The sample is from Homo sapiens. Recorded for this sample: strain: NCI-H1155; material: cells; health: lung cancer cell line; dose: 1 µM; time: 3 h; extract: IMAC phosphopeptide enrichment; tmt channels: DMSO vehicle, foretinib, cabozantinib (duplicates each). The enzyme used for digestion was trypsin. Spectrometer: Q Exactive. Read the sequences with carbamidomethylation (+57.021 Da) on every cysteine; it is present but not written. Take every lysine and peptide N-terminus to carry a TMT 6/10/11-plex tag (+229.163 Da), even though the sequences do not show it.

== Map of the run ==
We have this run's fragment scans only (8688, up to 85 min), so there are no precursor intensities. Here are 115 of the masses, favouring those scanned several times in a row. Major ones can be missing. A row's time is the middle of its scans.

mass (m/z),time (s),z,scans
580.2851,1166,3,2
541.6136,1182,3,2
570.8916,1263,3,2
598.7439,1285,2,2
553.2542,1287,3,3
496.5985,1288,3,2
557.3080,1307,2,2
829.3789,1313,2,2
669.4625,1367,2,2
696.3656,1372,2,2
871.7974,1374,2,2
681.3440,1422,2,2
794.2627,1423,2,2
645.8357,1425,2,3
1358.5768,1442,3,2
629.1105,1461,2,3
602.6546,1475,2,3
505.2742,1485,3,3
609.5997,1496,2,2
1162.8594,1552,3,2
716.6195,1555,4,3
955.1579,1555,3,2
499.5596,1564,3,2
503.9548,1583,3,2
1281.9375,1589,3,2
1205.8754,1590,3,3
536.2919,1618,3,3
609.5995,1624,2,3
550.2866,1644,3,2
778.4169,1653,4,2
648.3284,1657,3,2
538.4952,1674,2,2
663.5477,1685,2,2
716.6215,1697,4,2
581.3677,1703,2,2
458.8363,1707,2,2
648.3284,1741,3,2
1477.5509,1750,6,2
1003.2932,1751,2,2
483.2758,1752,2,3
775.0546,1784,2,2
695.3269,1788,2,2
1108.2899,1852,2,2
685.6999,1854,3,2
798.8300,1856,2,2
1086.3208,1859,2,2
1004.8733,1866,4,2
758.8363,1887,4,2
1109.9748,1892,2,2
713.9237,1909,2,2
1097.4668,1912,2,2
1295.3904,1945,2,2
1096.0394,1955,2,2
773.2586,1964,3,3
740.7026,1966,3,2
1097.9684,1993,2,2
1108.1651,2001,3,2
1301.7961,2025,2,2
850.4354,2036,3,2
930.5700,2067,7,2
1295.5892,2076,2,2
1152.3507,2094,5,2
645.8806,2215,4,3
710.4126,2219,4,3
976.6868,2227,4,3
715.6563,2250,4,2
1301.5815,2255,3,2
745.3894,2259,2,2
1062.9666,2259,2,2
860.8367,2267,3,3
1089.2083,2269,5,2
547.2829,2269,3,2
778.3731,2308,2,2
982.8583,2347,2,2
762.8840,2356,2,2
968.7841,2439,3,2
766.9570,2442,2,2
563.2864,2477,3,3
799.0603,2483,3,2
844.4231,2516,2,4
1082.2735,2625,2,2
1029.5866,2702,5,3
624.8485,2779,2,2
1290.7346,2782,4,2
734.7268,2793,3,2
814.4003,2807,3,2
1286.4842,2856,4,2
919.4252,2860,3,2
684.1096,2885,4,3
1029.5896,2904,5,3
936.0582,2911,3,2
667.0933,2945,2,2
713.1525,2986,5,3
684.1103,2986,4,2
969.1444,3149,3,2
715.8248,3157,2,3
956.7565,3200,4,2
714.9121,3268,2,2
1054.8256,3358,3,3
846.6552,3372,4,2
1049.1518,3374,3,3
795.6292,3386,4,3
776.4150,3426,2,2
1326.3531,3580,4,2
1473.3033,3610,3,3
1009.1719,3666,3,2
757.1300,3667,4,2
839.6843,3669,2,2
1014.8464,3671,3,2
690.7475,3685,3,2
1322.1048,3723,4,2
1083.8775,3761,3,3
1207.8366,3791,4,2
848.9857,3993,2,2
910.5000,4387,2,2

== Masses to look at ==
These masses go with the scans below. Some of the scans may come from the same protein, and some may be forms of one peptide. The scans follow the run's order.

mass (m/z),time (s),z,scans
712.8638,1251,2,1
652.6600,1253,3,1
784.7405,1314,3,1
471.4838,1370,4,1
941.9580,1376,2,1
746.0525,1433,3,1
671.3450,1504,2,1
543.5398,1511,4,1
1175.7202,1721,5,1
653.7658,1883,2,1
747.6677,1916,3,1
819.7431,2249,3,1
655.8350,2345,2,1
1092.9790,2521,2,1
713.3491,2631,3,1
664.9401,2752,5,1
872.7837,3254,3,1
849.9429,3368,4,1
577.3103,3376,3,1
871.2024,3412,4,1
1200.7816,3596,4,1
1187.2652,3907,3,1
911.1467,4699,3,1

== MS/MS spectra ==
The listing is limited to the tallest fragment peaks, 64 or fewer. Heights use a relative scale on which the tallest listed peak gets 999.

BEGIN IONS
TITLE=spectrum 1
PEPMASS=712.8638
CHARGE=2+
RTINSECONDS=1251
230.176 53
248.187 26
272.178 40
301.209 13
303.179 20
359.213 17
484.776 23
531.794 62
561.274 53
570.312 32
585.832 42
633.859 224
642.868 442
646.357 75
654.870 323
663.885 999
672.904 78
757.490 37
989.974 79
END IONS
Assigned peaks: no assignments
ID: unknown

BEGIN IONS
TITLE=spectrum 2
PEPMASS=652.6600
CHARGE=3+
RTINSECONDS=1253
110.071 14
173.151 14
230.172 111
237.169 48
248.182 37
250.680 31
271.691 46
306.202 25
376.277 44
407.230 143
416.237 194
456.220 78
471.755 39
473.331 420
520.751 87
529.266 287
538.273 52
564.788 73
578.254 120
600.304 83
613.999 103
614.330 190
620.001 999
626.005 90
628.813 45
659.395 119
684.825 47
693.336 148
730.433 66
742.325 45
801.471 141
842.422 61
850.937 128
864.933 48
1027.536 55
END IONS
Assigned peaks: 230.172 tag ion, 237.169 y2²⁺, 271.691 b2²⁺, 306.202 b3-H3PO4²⁺, 376.277 y1, 407.230 b5-H3PO4²⁺, 456.220 b5²⁺, 471.755 b6-H3PO4²⁺, 473.331 y2, 529.266 b7-H3PO4²⁺, 564.788 b8-H3PO4²⁺, 578.254 b7²⁺, 600.304 b9-H3PO4²⁺, 620.001 parent-H3PO4³⁺, 628.813 b10-H3PO4²⁺, 659.395 y4, 693.336 b11-H3PO4²⁺, 730.433 y5, 742.325 b11²⁺, 801.471 y6, 1027.536 y8-H2O
ID: RRS[Phospho]SDEDAAGEPK
Assignment confidence: 0.90
Next best: RRSS[Phospho]DEDAAGEPK 0.10

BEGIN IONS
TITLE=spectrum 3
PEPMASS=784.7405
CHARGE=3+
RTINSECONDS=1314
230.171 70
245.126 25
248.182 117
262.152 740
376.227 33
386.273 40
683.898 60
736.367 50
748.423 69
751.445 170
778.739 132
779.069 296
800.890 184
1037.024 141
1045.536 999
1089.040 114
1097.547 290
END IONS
Assigned peaks: 230.171 tag ion, 245.126 y2-NH3, 262.152 y2, 376.227 b4²⁺, 386.273 b1, 683.898 b7²⁺, 736.367 y11²⁺, 748.423 b8²⁺, 751.445 b4, 778.739 parent-NH3³⁺, 779.069 parent-NH3³⁺ 13C, 800.890 y12²⁺, 1037.024 b14-NH3²⁺, 1045.536 b14²⁺
ID: RLHDEKEETAGSYDSR at M+1
Assignment confidence: 0.90

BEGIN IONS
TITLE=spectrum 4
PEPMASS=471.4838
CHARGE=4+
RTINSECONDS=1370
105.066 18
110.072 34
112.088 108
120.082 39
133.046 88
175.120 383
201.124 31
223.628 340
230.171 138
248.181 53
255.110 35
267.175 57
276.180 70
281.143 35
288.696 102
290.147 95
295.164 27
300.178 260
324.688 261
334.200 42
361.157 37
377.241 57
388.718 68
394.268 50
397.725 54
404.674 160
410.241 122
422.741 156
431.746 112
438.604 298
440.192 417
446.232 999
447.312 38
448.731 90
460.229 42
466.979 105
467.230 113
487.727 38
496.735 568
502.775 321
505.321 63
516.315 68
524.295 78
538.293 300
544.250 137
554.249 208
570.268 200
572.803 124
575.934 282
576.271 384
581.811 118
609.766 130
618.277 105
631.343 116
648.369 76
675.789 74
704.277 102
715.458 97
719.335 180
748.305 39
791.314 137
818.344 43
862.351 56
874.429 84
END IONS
Assigned peaks: 112.088 Imm-R-NH3, 120.082 Imm-F, 175.120 y1, 223.628 y3²⁺, 230.171 tag ion, 267.175 b2²⁺, 281.143 y4²⁺, 290.147 y2, 324.688 b3²⁺, 361.157 y5²⁺, 377.241 b1, 388.718 b4²⁺, 404.674 y6²⁺, 440.192 y7²⁺, 446.232 b5²⁺, 466.979 parent-H2O⁴⁺, 467.230 parent-NH3⁴⁺, 487.727 y8-H2O²⁺, 496.735 y8²⁺, 502.775 b6²⁺, 516.315 b2-NH3, 538.293 b7²⁺, 544.250 y4-NH3, 554.249 y9²⁺, 570.268 b12³⁺, 572.803 b8-H2O²⁺, 581.811 b8²⁺, 609.766 y10-NH3²⁺, 618.277 y10²⁺, 631.343 b3-NH3, 648.369 b3, 675.789 y11²⁺, 704.277 y5-NH3, 719.335 b10²⁺, 791.314 y6-NH3, 862.351 y7-NH3, 874.429 b5-NH3
ID: FRDQDLASCDRDR
Assignment confidence: 0.99

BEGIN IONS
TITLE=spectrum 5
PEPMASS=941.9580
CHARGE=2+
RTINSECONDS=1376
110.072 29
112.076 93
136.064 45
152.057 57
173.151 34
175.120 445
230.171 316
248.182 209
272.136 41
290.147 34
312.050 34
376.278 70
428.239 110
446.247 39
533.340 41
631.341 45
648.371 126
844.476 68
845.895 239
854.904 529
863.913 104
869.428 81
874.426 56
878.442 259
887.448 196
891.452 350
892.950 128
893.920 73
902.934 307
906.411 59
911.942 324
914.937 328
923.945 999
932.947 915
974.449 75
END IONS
Same neutral mass as scan 4, at another charge and at about the same time. Shared peaks include scan 4's b3, y1 and y2.
Assigned peaks: 175.120 y1, 230.171 tag ion, 272.136 y2-H2O, 290.147 y2, 428.239 y3-H2O, 446.247 y3, 533.340 b2, 631.341 b3-NH3, 648.371 b3, 845.895 b12-H2O²⁺, 854.904 b12²⁺, 874.426 b5-NH3, 891.452 b5, 932.947 parent-H2O²⁺, 974.449 y8-H2O
ID: FRDQDLASCDRDR
Assignment confidence: 0.99

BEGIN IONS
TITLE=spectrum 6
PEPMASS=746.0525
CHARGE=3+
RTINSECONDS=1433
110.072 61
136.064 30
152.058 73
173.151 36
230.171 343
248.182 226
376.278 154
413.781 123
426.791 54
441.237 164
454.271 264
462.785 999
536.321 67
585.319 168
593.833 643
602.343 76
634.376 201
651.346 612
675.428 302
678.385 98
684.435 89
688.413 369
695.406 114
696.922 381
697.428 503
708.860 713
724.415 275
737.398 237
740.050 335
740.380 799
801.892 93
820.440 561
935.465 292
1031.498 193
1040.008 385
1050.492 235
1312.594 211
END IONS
Assigned peaks: 230.171 tag ion, 376.278 y1, 454.271 b6-NH3²⁺, 462.785 b6²⁺, 536.321 b7²⁺, 585.319 b8-NH3²⁺, 593.833 b8²⁺, 634.376 y4, 651.346 b9²⁺, 708.860 b10²⁺, 740.050 parent-H2O³⁺, 740.380 parent-NH3³⁺, 801.892 b12²⁺, 820.440 y6, 935.465 y7, 1050.492 y8, 1312.594 y10
ID: RRPGLDFDDDGEGNSK
Assignment confidence: 0.90

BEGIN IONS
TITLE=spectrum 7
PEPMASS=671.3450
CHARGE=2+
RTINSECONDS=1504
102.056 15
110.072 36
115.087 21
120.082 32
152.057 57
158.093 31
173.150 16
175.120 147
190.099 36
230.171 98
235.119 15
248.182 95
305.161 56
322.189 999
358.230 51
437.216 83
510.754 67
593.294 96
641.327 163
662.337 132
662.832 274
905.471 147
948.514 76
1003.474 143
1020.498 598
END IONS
Assigned peaks: 102.056 Imm-E, 120.082 Imm-F, 158.093 y1-NH3, 175.120 y1, 230.171 tag ion, 305.161 y2-NH3, 322.189 y2, 358.230 b1, 437.216 y3, 510.754 b6²⁺, 662.337 parent-H2O²⁺, 662.832 parent-NH3²⁺, 905.471 b5, 1003.474 b6-NH3, 1020.498 b6
ID: QFREDDFR
Assignment confidence: 0.95

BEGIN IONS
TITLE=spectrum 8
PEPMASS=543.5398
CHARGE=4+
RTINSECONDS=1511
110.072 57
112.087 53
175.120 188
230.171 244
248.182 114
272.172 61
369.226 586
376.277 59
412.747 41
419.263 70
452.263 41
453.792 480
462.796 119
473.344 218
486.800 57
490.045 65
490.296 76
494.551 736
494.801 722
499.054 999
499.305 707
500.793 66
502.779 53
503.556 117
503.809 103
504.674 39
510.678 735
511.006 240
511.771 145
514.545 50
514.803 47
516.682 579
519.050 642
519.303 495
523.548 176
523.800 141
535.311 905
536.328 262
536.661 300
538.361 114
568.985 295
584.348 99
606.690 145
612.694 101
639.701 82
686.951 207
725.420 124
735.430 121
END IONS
Assigned peaks: 112.087 Imm-R-NH3, 175.120 y1, 230.171 tag ion, 272.172 y2, 369.226 y3, 419.263 b3²⁺, 452.263 a2, 453.792 y6-H3PO4²⁺, 500.793 b4²⁺, 502.779 y6²⁺, 519.050 parent-H3PO4⁴⁺, 519.303 parent-H3PO4⁴⁺ 13C, 535.311 b5-H3PO4²⁺
ID: SYKYS[Phospho]PKT[Phospho]PPR
Assignment confidence: 0.90
Next best: S[Phospho]YKYSPKT[Phospho]PPR 0.05

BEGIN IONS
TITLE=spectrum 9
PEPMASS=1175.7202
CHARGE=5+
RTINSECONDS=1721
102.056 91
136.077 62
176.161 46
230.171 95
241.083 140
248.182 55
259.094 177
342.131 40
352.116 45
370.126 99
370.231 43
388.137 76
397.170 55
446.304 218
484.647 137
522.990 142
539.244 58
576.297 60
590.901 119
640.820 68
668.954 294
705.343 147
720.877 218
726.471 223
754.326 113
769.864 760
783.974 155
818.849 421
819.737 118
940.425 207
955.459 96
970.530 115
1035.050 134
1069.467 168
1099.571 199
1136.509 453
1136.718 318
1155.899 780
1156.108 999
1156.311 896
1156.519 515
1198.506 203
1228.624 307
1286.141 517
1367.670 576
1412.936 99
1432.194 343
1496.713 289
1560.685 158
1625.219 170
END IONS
Assigned peaks: 102.056 Imm-E, 136.077 Imm-Y, 230.171 tag ion, 241.083 internal EE-H2O, 259.094 internal EE, 342.131 internal PED, 370.126 internal EEE-H2O, 370.231 b2-H3PO4, 388.137 internal EEE, 397.170 b1, 446.304 y7³⁺, 484.647 y8³⁺, 522.990 y9³⁺, 539.244 b3, 576.297 b7-H3PO4²⁺, 590.901 y6²⁺, 640.820 b8-H3PO4²⁺, 668.954 y7²⁺, 705.343 b9-H3PO4²⁺, 726.471 y8²⁺, 754.326 b9²⁺, 769.864 b10-H3PO4²⁺, 783.974 y9²⁺, 818.849 b10²⁺, 940.425 b13-H3PO4²⁺, 970.530 y12²⁺, 1035.050 y13²⁺, 1069.467 b15-H3PO4²⁺, 1099.571 y14²⁺, 1198.506 b17-H3PO4²⁺, 1228.624 y16²⁺, 1286.141 y17²⁺, 1367.670 y18²⁺, 1412.936 y30³⁺, 1432.194 y19²⁺, 1496.713 y20²⁺
ID: S[Phospho]AAGS[Phospho]EKEEEPEDEEEEEEEEEYDEEEEEEDDDRPPKKPR at M+2
Assignment confidence: 0.99

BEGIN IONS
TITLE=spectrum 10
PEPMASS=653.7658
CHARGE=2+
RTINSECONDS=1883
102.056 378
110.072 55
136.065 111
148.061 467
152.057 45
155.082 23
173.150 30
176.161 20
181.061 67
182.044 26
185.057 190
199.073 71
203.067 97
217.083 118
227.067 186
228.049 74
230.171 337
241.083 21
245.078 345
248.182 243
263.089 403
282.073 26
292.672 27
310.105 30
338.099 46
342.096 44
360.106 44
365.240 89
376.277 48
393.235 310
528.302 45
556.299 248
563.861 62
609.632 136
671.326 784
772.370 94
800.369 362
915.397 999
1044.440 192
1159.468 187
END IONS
Assigned peaks: 102.056 Imm-E, 148.061 y1, 230.171 tag ion, 245.078 y2-H2O, 263.089 y2, 342.096 internal DED-H2O, 360.106 internal DED, 365.240 a1, 393.235 b1, 528.302 a2, 556.299 b2, 671.326 b3, 772.370 a4, 800.369 b4, 915.397 b5, 1044.440 b6, 1159.468 b7
ID: YYDEDEDE
Assignment confidence: 0.99

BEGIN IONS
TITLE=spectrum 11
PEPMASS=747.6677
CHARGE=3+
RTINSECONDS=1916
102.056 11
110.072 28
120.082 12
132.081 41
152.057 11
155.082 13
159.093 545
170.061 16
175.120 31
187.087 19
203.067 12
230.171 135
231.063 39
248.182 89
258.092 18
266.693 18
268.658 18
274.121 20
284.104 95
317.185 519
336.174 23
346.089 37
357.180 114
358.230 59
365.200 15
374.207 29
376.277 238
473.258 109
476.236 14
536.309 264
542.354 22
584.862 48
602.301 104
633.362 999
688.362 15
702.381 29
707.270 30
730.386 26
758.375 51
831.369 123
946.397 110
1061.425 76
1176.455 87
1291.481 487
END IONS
Assigned peaks: no assignments
ID: no peptide assigned

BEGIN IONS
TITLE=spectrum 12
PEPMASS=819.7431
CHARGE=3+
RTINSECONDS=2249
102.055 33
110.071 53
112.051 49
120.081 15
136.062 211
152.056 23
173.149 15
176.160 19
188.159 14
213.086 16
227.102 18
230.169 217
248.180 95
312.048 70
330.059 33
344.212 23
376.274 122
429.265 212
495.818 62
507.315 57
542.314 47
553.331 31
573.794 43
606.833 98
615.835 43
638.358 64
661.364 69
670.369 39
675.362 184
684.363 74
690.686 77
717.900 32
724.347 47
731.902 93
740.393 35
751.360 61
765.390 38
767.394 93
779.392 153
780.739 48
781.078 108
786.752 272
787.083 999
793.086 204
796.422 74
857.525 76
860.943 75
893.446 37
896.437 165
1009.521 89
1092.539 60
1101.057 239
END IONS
Assigned peaks: 102.055 Imm-E, 110.071 Imm-H, 230.169 tag ion, 344.212 b1, 376.274 y1, 429.265 b4-H3PO4²⁺, 507.315 y2, 542.314 b6-H3PO4²⁺, 573.794 y7²⁺, 606.833 b7-H3PO4²⁺, 638.358 y3, 675.362 b8-H3PO4²⁺, 724.347 b8²⁺, 731.902 b9-H3PO4²⁺, 751.360 y10²⁺, 767.394 y4, 786.752 parent-H3PO4³⁺, 787.083 parent-H3PO4³⁺ 13C, 796.422 b10-H3PO4²⁺, 857.525 b4-H3PO4, 860.943 b11-H3PO4²⁺, 896.437 y5, 1009.521 y6
ID: NSKS[Phospho]PEEHLEEMMK at M+1
Assignment confidence: 0.90
Next best: NS[Phospho]KSPEEHLEEMMK at M+1 0.10

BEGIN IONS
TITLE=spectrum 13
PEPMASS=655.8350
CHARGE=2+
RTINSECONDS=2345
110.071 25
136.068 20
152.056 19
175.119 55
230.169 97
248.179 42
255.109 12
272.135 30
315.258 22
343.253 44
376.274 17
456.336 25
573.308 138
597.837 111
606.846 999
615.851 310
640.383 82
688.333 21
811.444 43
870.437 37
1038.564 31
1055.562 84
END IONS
Assigned peaks: 175.119 y1, 230.169 tag ion, 272.135 y2-NH3, 315.258 a1, 343.253 b1, 456.336 b2, 573.308 y5, 606.846 parent-H3PO4²⁺, 640.383 b4-H3PO4, 688.333 y6, 811.444 b6-H3PO4, 870.437 y8-H3PO4, 1038.564 b8-H3PO4
ID: LLS[Phospho]DNGINR
Assignment confidence: 0.99

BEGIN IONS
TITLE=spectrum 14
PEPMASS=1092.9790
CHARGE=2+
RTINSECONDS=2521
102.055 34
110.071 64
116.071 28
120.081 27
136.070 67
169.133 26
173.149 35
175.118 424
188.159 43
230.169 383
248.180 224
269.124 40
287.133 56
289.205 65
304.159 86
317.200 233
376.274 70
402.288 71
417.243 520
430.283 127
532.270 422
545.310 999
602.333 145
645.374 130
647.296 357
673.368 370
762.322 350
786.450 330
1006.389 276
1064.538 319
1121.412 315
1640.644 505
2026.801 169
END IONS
Assigned peaks: 102.055 Imm-E, 175.118 y1, 230.169 tag ion, 287.133 y2-NH3, 289.205 a1, 304.159 y2, 317.200 b1, 402.288 a2, 417.243 y3, 430.283 b2, 532.270 y4, 545.310 b3, 602.333 b4, 645.374 a5, 647.296 y5, 673.368 b5, 762.322 y6, 786.450 b6, 1006.389 y8, 1064.538 b8, 1121.412 y9, 1640.644 y14
ID: SLDGALYDDEDDDDIER
Assignment confidence: 0.99

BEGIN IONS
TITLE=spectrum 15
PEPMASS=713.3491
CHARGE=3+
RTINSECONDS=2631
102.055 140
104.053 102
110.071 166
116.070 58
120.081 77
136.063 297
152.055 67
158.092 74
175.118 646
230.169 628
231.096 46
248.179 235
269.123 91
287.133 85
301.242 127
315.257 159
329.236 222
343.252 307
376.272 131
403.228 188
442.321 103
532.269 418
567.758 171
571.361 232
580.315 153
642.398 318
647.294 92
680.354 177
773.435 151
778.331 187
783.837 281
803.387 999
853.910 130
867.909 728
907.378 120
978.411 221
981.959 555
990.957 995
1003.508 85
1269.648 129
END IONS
Assigned peaks: 102.055 Imm-E, 104.053 Imm-M, 158.092 y1-NH3, 175.118 y1, 230.169 tag ion, 231.096 internal TE, 287.133 y2-NH3, 301.242 a1, 329.236 b1, 403.228 y3, 442.321 b2, 532.269 y4, 567.758 y9²⁺, 571.361 b3, 580.315 b8²⁺, 642.398 b4, 647.294 y5, 680.354 b10²⁺, 773.435 b5, 778.331 y6, 783.837 y13²⁺, 803.387 b12²⁺, 867.909 b13²⁺, 907.378 y7, 978.411 y8, 981.959 b15²⁺
ID: VLEAMTERAEMDEVER at M+1
Assignment confidence: 0.99

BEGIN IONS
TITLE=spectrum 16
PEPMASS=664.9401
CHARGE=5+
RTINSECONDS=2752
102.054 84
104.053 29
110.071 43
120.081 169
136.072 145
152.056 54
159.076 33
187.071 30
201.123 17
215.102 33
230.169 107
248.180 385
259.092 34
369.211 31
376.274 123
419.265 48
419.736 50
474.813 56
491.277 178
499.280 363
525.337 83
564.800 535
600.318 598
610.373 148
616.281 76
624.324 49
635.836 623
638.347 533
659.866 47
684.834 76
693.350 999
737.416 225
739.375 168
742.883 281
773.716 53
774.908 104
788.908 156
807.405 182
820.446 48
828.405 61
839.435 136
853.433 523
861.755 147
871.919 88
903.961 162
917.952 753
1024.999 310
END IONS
Assigned peaks: no assignments
ID: unknown

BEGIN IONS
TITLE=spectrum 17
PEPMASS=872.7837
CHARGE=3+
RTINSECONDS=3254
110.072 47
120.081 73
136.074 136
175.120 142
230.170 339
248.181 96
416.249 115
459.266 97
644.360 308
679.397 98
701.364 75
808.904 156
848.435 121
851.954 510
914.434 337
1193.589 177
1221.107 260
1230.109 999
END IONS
Assigned peaks: 136.074 Imm-Y, 175.120 y1, 230.170 tag ion, 416.249 b1, 459.266 y4, 644.360 b3, 679.397 b7²⁺, 808.904 y11²⁺, 851.954 b10²⁺, 914.434 y7
ID: WLDINEKTEDYYENLGR
Assignment confidence: 0.90

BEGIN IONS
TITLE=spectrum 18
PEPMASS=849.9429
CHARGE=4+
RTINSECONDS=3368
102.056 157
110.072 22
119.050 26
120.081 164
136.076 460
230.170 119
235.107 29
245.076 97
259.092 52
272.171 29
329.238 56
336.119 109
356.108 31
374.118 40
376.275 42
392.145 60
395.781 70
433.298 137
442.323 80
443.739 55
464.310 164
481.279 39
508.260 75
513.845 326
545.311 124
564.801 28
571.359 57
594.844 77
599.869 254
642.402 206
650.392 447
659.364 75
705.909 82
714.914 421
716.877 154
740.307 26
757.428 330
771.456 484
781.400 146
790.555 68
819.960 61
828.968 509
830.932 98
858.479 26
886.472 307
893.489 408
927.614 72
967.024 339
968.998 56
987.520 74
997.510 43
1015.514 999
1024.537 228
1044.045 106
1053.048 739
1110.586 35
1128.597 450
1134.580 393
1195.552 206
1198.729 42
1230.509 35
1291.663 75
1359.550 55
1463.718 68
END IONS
Assigned peaks: 102.056 Imm-E, 110.072 Imm-H, 120.081 Imm-F, 136.076 Imm-Y, 230.170 tag ion, 245.076 internal ED, 259.092 internal EE, 329.238 b1, 336.119 internal YGD, 356.108 internal EDE-H2O, 374.118 internal EDE, 376.275 y1, 392.145 internal DFE, 395.781 y3²⁺, 433.298 y2, 442.323 b2, 464.310 y4²⁺, 513.845 y5²⁺, 571.359 y6²⁺, 599.869 y7²⁺, 642.402 b4, 650.392 y8²⁺, 705.909 y9-H2O²⁺, 714.914 y9²⁺, 757.428 b5, 771.456 y10²⁺, 790.555 y3, 819.960 y11-H2O²⁺, 828.968 y11²⁺, 858.479 a6, 886.472 b6, 893.489 y12²⁺, 927.614 y4, 967.024 y13²⁺, 987.520 a7, 997.510 b7-H2O, 1015.514 b7, 1024.537 y14²⁺, 1044.045 y15-H2O²⁺, 1053.048 y15²⁺, 1110.586 b8-H2O, 1128.597 b8, 1134.580 y16²⁺, 1198.729 y7, 1291.663 b9, 1463.718 b11
ID: VLAEDEELYGDFEDLETGDVHKGK at M+1
Assignment confidence: 0.99

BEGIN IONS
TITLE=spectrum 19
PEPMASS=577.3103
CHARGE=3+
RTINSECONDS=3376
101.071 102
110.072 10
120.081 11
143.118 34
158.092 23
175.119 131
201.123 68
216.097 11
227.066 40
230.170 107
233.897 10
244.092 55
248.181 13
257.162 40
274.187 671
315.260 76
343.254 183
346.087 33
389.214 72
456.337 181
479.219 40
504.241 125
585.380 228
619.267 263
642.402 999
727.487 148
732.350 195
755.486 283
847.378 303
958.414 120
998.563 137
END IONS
Assigned peaks: 101.071 Imm-Q, 158.092 y1-NH3, 175.119 y1, 216.097 internal QD-CO, 230.170 tag ion, 244.092 internal QD, 257.162 y2-NH3, 274.187 y2, 315.260 a1, 343.254 b1, 346.087 internal DDD, 389.214 y3, 456.337 b2, 479.219 y8-H2O²⁺, 504.241 y4, 585.380 b3, 619.267 y5, 642.402 b4, 727.487 a5, 732.350 y6, 755.486 b5, 847.378 y7, 958.414 y8-NH3, 998.563 b7
ID: IIEGLQDLDDDVR
Assignment confidence: 0.99

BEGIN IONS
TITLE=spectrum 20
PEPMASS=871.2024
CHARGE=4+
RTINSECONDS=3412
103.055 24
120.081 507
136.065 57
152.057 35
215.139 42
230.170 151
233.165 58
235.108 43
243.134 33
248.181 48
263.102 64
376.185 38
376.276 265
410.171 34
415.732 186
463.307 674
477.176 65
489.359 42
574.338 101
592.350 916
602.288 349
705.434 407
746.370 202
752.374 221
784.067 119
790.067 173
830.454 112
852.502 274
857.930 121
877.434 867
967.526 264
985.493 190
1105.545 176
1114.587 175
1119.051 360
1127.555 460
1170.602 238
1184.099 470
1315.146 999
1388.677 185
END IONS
Assigned peaks: 120.081 Imm-F, 215.139 internal TL, 230.170 tag ion, 235.108 internal FD-CO, 243.134 internal LE, 263.102 internal FD, 376.185 internal LFD, 376.276 y1, 410.171 internal FDF, 415.732 b5²⁺, 463.307 y2, 574.338 y3-H2O, 592.350 y3, 602.288 b8²⁺, 705.434 y4, 752.374 b19³⁺, 790.067 b20³⁺, 830.454 b5, 852.502 y5, 857.930 b13²⁺, 877.434 b22³⁺, 967.526 y6, 985.493 b16²⁺, 1119.051 b19-H2O²⁺
ID: IRSEDEEDLGNARPSAPSTLFDFLESK
Assignment confidence: 0.90

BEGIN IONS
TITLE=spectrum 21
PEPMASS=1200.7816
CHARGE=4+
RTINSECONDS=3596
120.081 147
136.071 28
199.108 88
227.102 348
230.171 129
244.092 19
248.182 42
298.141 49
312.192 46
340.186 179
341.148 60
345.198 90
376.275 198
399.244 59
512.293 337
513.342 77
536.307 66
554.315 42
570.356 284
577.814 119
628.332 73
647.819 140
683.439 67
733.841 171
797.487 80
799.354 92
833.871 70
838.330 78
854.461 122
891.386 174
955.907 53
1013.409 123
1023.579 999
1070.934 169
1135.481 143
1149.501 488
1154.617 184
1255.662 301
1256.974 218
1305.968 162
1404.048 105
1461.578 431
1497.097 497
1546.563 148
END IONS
Assigned peaks: 120.081 Imm-F, 199.108 internal PE-CO, 227.102 internal PE, 230.171 tag ion, 244.092 internal EN, 298.141 internal APE, 340.186 internal PEI, 345.198 b1, 376.275 y1, 399.244 y5²⁺, 512.293 y7²⁺, 513.342 y2, 554.315 internal PEIIT, 570.356 y3, 577.814 y8²⁺, 628.332 y9²⁺, 647.819 b7²⁺, 683.439 y4, 733.841 b9²⁺, 797.487 y5, 799.354 b10²⁺, 833.871 b11-H3PO4²⁺, 854.461 y13²⁺, 891.386 b12-H3PO4²⁺, 955.907 b13-H3PO4²⁺, 1013.409 b14-H3PO4²⁺, 1023.579 y7, 1070.934 b15-H3PO4²⁺, 1154.617 y8, 1255.662 y9, 1305.968 b18²⁺, 1404.048 b20-H3PO4²⁺, 1461.578 b21-H3PO4²⁺, 1497.097 b22-H3PO4²⁺
ID: DQCCSGKGDMS[Phospho]DEDDENEFFDAPEIITMPENLGHK at M+2
Assignment confidence: 0.95

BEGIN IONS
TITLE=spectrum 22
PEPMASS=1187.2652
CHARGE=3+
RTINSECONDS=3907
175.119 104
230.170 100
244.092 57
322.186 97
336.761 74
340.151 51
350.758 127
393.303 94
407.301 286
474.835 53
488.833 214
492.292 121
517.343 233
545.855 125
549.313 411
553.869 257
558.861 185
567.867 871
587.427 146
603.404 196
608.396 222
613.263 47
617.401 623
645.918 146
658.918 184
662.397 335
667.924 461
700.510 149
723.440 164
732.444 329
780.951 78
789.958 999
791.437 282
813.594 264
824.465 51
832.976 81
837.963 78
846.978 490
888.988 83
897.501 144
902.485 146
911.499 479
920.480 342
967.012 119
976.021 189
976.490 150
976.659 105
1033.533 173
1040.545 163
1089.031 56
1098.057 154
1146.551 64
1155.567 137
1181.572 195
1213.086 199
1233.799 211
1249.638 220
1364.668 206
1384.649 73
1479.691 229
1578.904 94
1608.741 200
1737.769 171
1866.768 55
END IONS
Assigned peaks: 175.119 y1, 230.170 tag ion, 244.092 internal NE, 322.186 y2, 350.758 b2²⁺, 407.301 b3²⁺, 488.833 b4²⁺, 492.292 y4, 517.343 b5²⁺, 549.313 y5, 558.861 b6-H2O²⁺, 567.867 b6²⁺, 587.427 b1, 608.396 b7-H2O²⁺, 617.401 b7²⁺, 658.918 b8-H2O²⁺, 662.397 y6, 667.924 b8²⁺, 700.510 b2, 723.440 b9-H2O²⁺, 732.444 b9²⁺, 780.951 b10-H2O²⁺, 789.958 b10²⁺, 791.437 y7, 813.594 b3, 846.978 b11²⁺, 911.499 b12²⁺, 920.480 y8, 967.012 b13-H2O²⁺, 976.021 b13²⁺, 976.659 b4, 1040.545 b14²⁺, 1098.057 b15²⁺, 1155.567 b16²⁺, 1213.086 b17²⁺, 1233.799 b7, 1249.638 y11, 1364.668 y12, 1479.691 y13, 1578.904 b10, 1608.741 y14, 1737.769 y15
ID: KLIYGTVTEDNEEEDDDTLEELGGLFR at M+1
Assignment confidence: 0.99

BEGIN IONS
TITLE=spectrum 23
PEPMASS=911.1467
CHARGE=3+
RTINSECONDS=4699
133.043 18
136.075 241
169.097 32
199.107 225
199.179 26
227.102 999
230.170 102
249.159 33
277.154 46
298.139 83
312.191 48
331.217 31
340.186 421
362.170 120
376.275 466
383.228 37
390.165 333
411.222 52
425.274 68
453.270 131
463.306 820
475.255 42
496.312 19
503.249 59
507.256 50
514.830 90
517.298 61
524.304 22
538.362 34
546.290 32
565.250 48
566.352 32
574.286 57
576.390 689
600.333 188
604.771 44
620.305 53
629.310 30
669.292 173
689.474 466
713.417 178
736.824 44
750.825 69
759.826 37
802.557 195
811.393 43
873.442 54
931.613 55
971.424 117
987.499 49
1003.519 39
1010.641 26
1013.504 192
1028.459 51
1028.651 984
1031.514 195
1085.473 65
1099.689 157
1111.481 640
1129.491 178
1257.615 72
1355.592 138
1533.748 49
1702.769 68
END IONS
Assigned peaks: 133.043 Imm-C(cam), 136.075 Imm-Y, 169.097 internal AP, 199.107 internal TP, 227.102 internal PE, 230.170 tag ion, 249.159 internal YL-CO, 277.154 internal YL, 298.139 internal APE, 331.217 b1, 340.186 internal PEI, 376.275 y1, 390.165 internal PEY, 411.222 internal LAPE, 453.270 internal PEII, 463.306 y2, 503.249 internal PEYL, 514.830 y7²⁺, 517.298 b2, 566.352 internal PEIIL, 574.286 internal PEYLA, 576.390 y3, 600.333 b3-H3PO4, 689.474 y4, 713.417 b4-H3PO4, 802.557 y5, 811.393 b4, 873.442 b5-H3PO4, 971.424 b5, 1010.641 y7-H2O, 1028.651 y7, 1031.514 b7-H3PO4, 1099.689 y8, 1111.481 b7-H2O, 1129.491 b7, 1257.615 b9-H3PO4, 1355.592 b9, 1533.748 b11-H3PO4, 1702.769 b12
ID: TWT[Phospho]LCGTPEYLAPEIILSK at M+1
Assignment confidence: 0.90

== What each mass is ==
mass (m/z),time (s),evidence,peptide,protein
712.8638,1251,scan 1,unknown,-
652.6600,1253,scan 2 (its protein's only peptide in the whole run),RRS[Phospho]SDEDAAGEPK (site uncertain),POLR3C (rests on one peptide)
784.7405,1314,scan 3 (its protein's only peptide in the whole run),RLHDEKEETAGSYDSR at M+1,DIAPH1 (rests on one peptide)
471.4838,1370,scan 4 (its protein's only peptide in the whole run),FRDQDLASCDRDR,LUC7L2 (rests on one peptide)
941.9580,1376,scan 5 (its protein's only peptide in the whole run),FRDQDLASCDRDR,LUC7L2 (rests on one peptide)
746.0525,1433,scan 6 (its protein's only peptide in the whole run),RRPGLDFDDDGEGNSK,ARNT (rests on one peptide)
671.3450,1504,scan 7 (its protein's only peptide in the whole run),QFREDDFR,SHMT2 (rests on one peptide)
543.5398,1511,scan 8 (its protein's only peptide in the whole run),SYKYS[Phospho]PKT[Phospho]PPR (site uncertain),RANBP2 (or a close relative) (rests on one peptide)
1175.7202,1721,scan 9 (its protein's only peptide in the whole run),S[Phospho]AAGS[Phospho]EKEEEPEDEEEEEEEEEYDEEEEEEDDDRPPKKPR at M+2,SUPT5H (rests on one peptide)
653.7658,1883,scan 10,YYDEDEDE,LIMA1
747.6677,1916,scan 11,unknown,-
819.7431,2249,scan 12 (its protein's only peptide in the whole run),NSKS[Phospho]PEEHLEEMMK at M+1 (site uncertain),BAZ1B (rests on one peptide)
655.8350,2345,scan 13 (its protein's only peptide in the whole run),LLS[Phospho]DNGINR,BRPF3 (rests on one peptide)
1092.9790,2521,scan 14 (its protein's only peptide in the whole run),SLDGALYDDEDDDDIER,DENND1B (rests on one peptide)
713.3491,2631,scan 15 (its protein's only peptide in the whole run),VLEAMTERAEMDEVER at M+1,DIAPH1 (rests on one peptide)
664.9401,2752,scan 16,unknown,-
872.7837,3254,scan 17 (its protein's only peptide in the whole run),WLDINEKTEDYYENLGR,SYNE2 (rests on one peptide)
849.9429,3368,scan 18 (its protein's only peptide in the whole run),VLAEDEELYGDFEDLETGDVHKGK at M+1,BMS1 (rests on one peptide)
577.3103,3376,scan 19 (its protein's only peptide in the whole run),IIEGLQDLDDDVR,BTAF1 (rests on one peptide)
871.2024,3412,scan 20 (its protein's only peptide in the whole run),IRSEDEEDLGNARPSAPSTLFDFLESK,TDRD3 (rests on one peptide)
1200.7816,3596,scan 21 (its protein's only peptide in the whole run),DQCCSGKGDMS[Phospho]DEDDENEFFDAPEIITMPENLGHK at M+2,OSBP (rests on one peptide)
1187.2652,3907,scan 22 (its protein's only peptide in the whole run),KLIYGTVTEDNEEEDDDTLEELGGLFR at M+1,BMS1 (rests on one peptide)
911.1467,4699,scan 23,TWT[Phospho]LCGTPEYLAPEIILSK at M+1,-

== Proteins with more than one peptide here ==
- Scans 3 and 15: 2 peptides of Protein diaphanous homolog 1 (DIAPH1, O60610). These scans cover residues 197-212 and 279-294 of its 1272 residues.
- Scans 18 and 22: 2 peptides of Ribosome biogenesis protein BMS1 homolog (BMS1, Q14692). These scans cover residues 691-717 and 772-795 of its 1282 residues.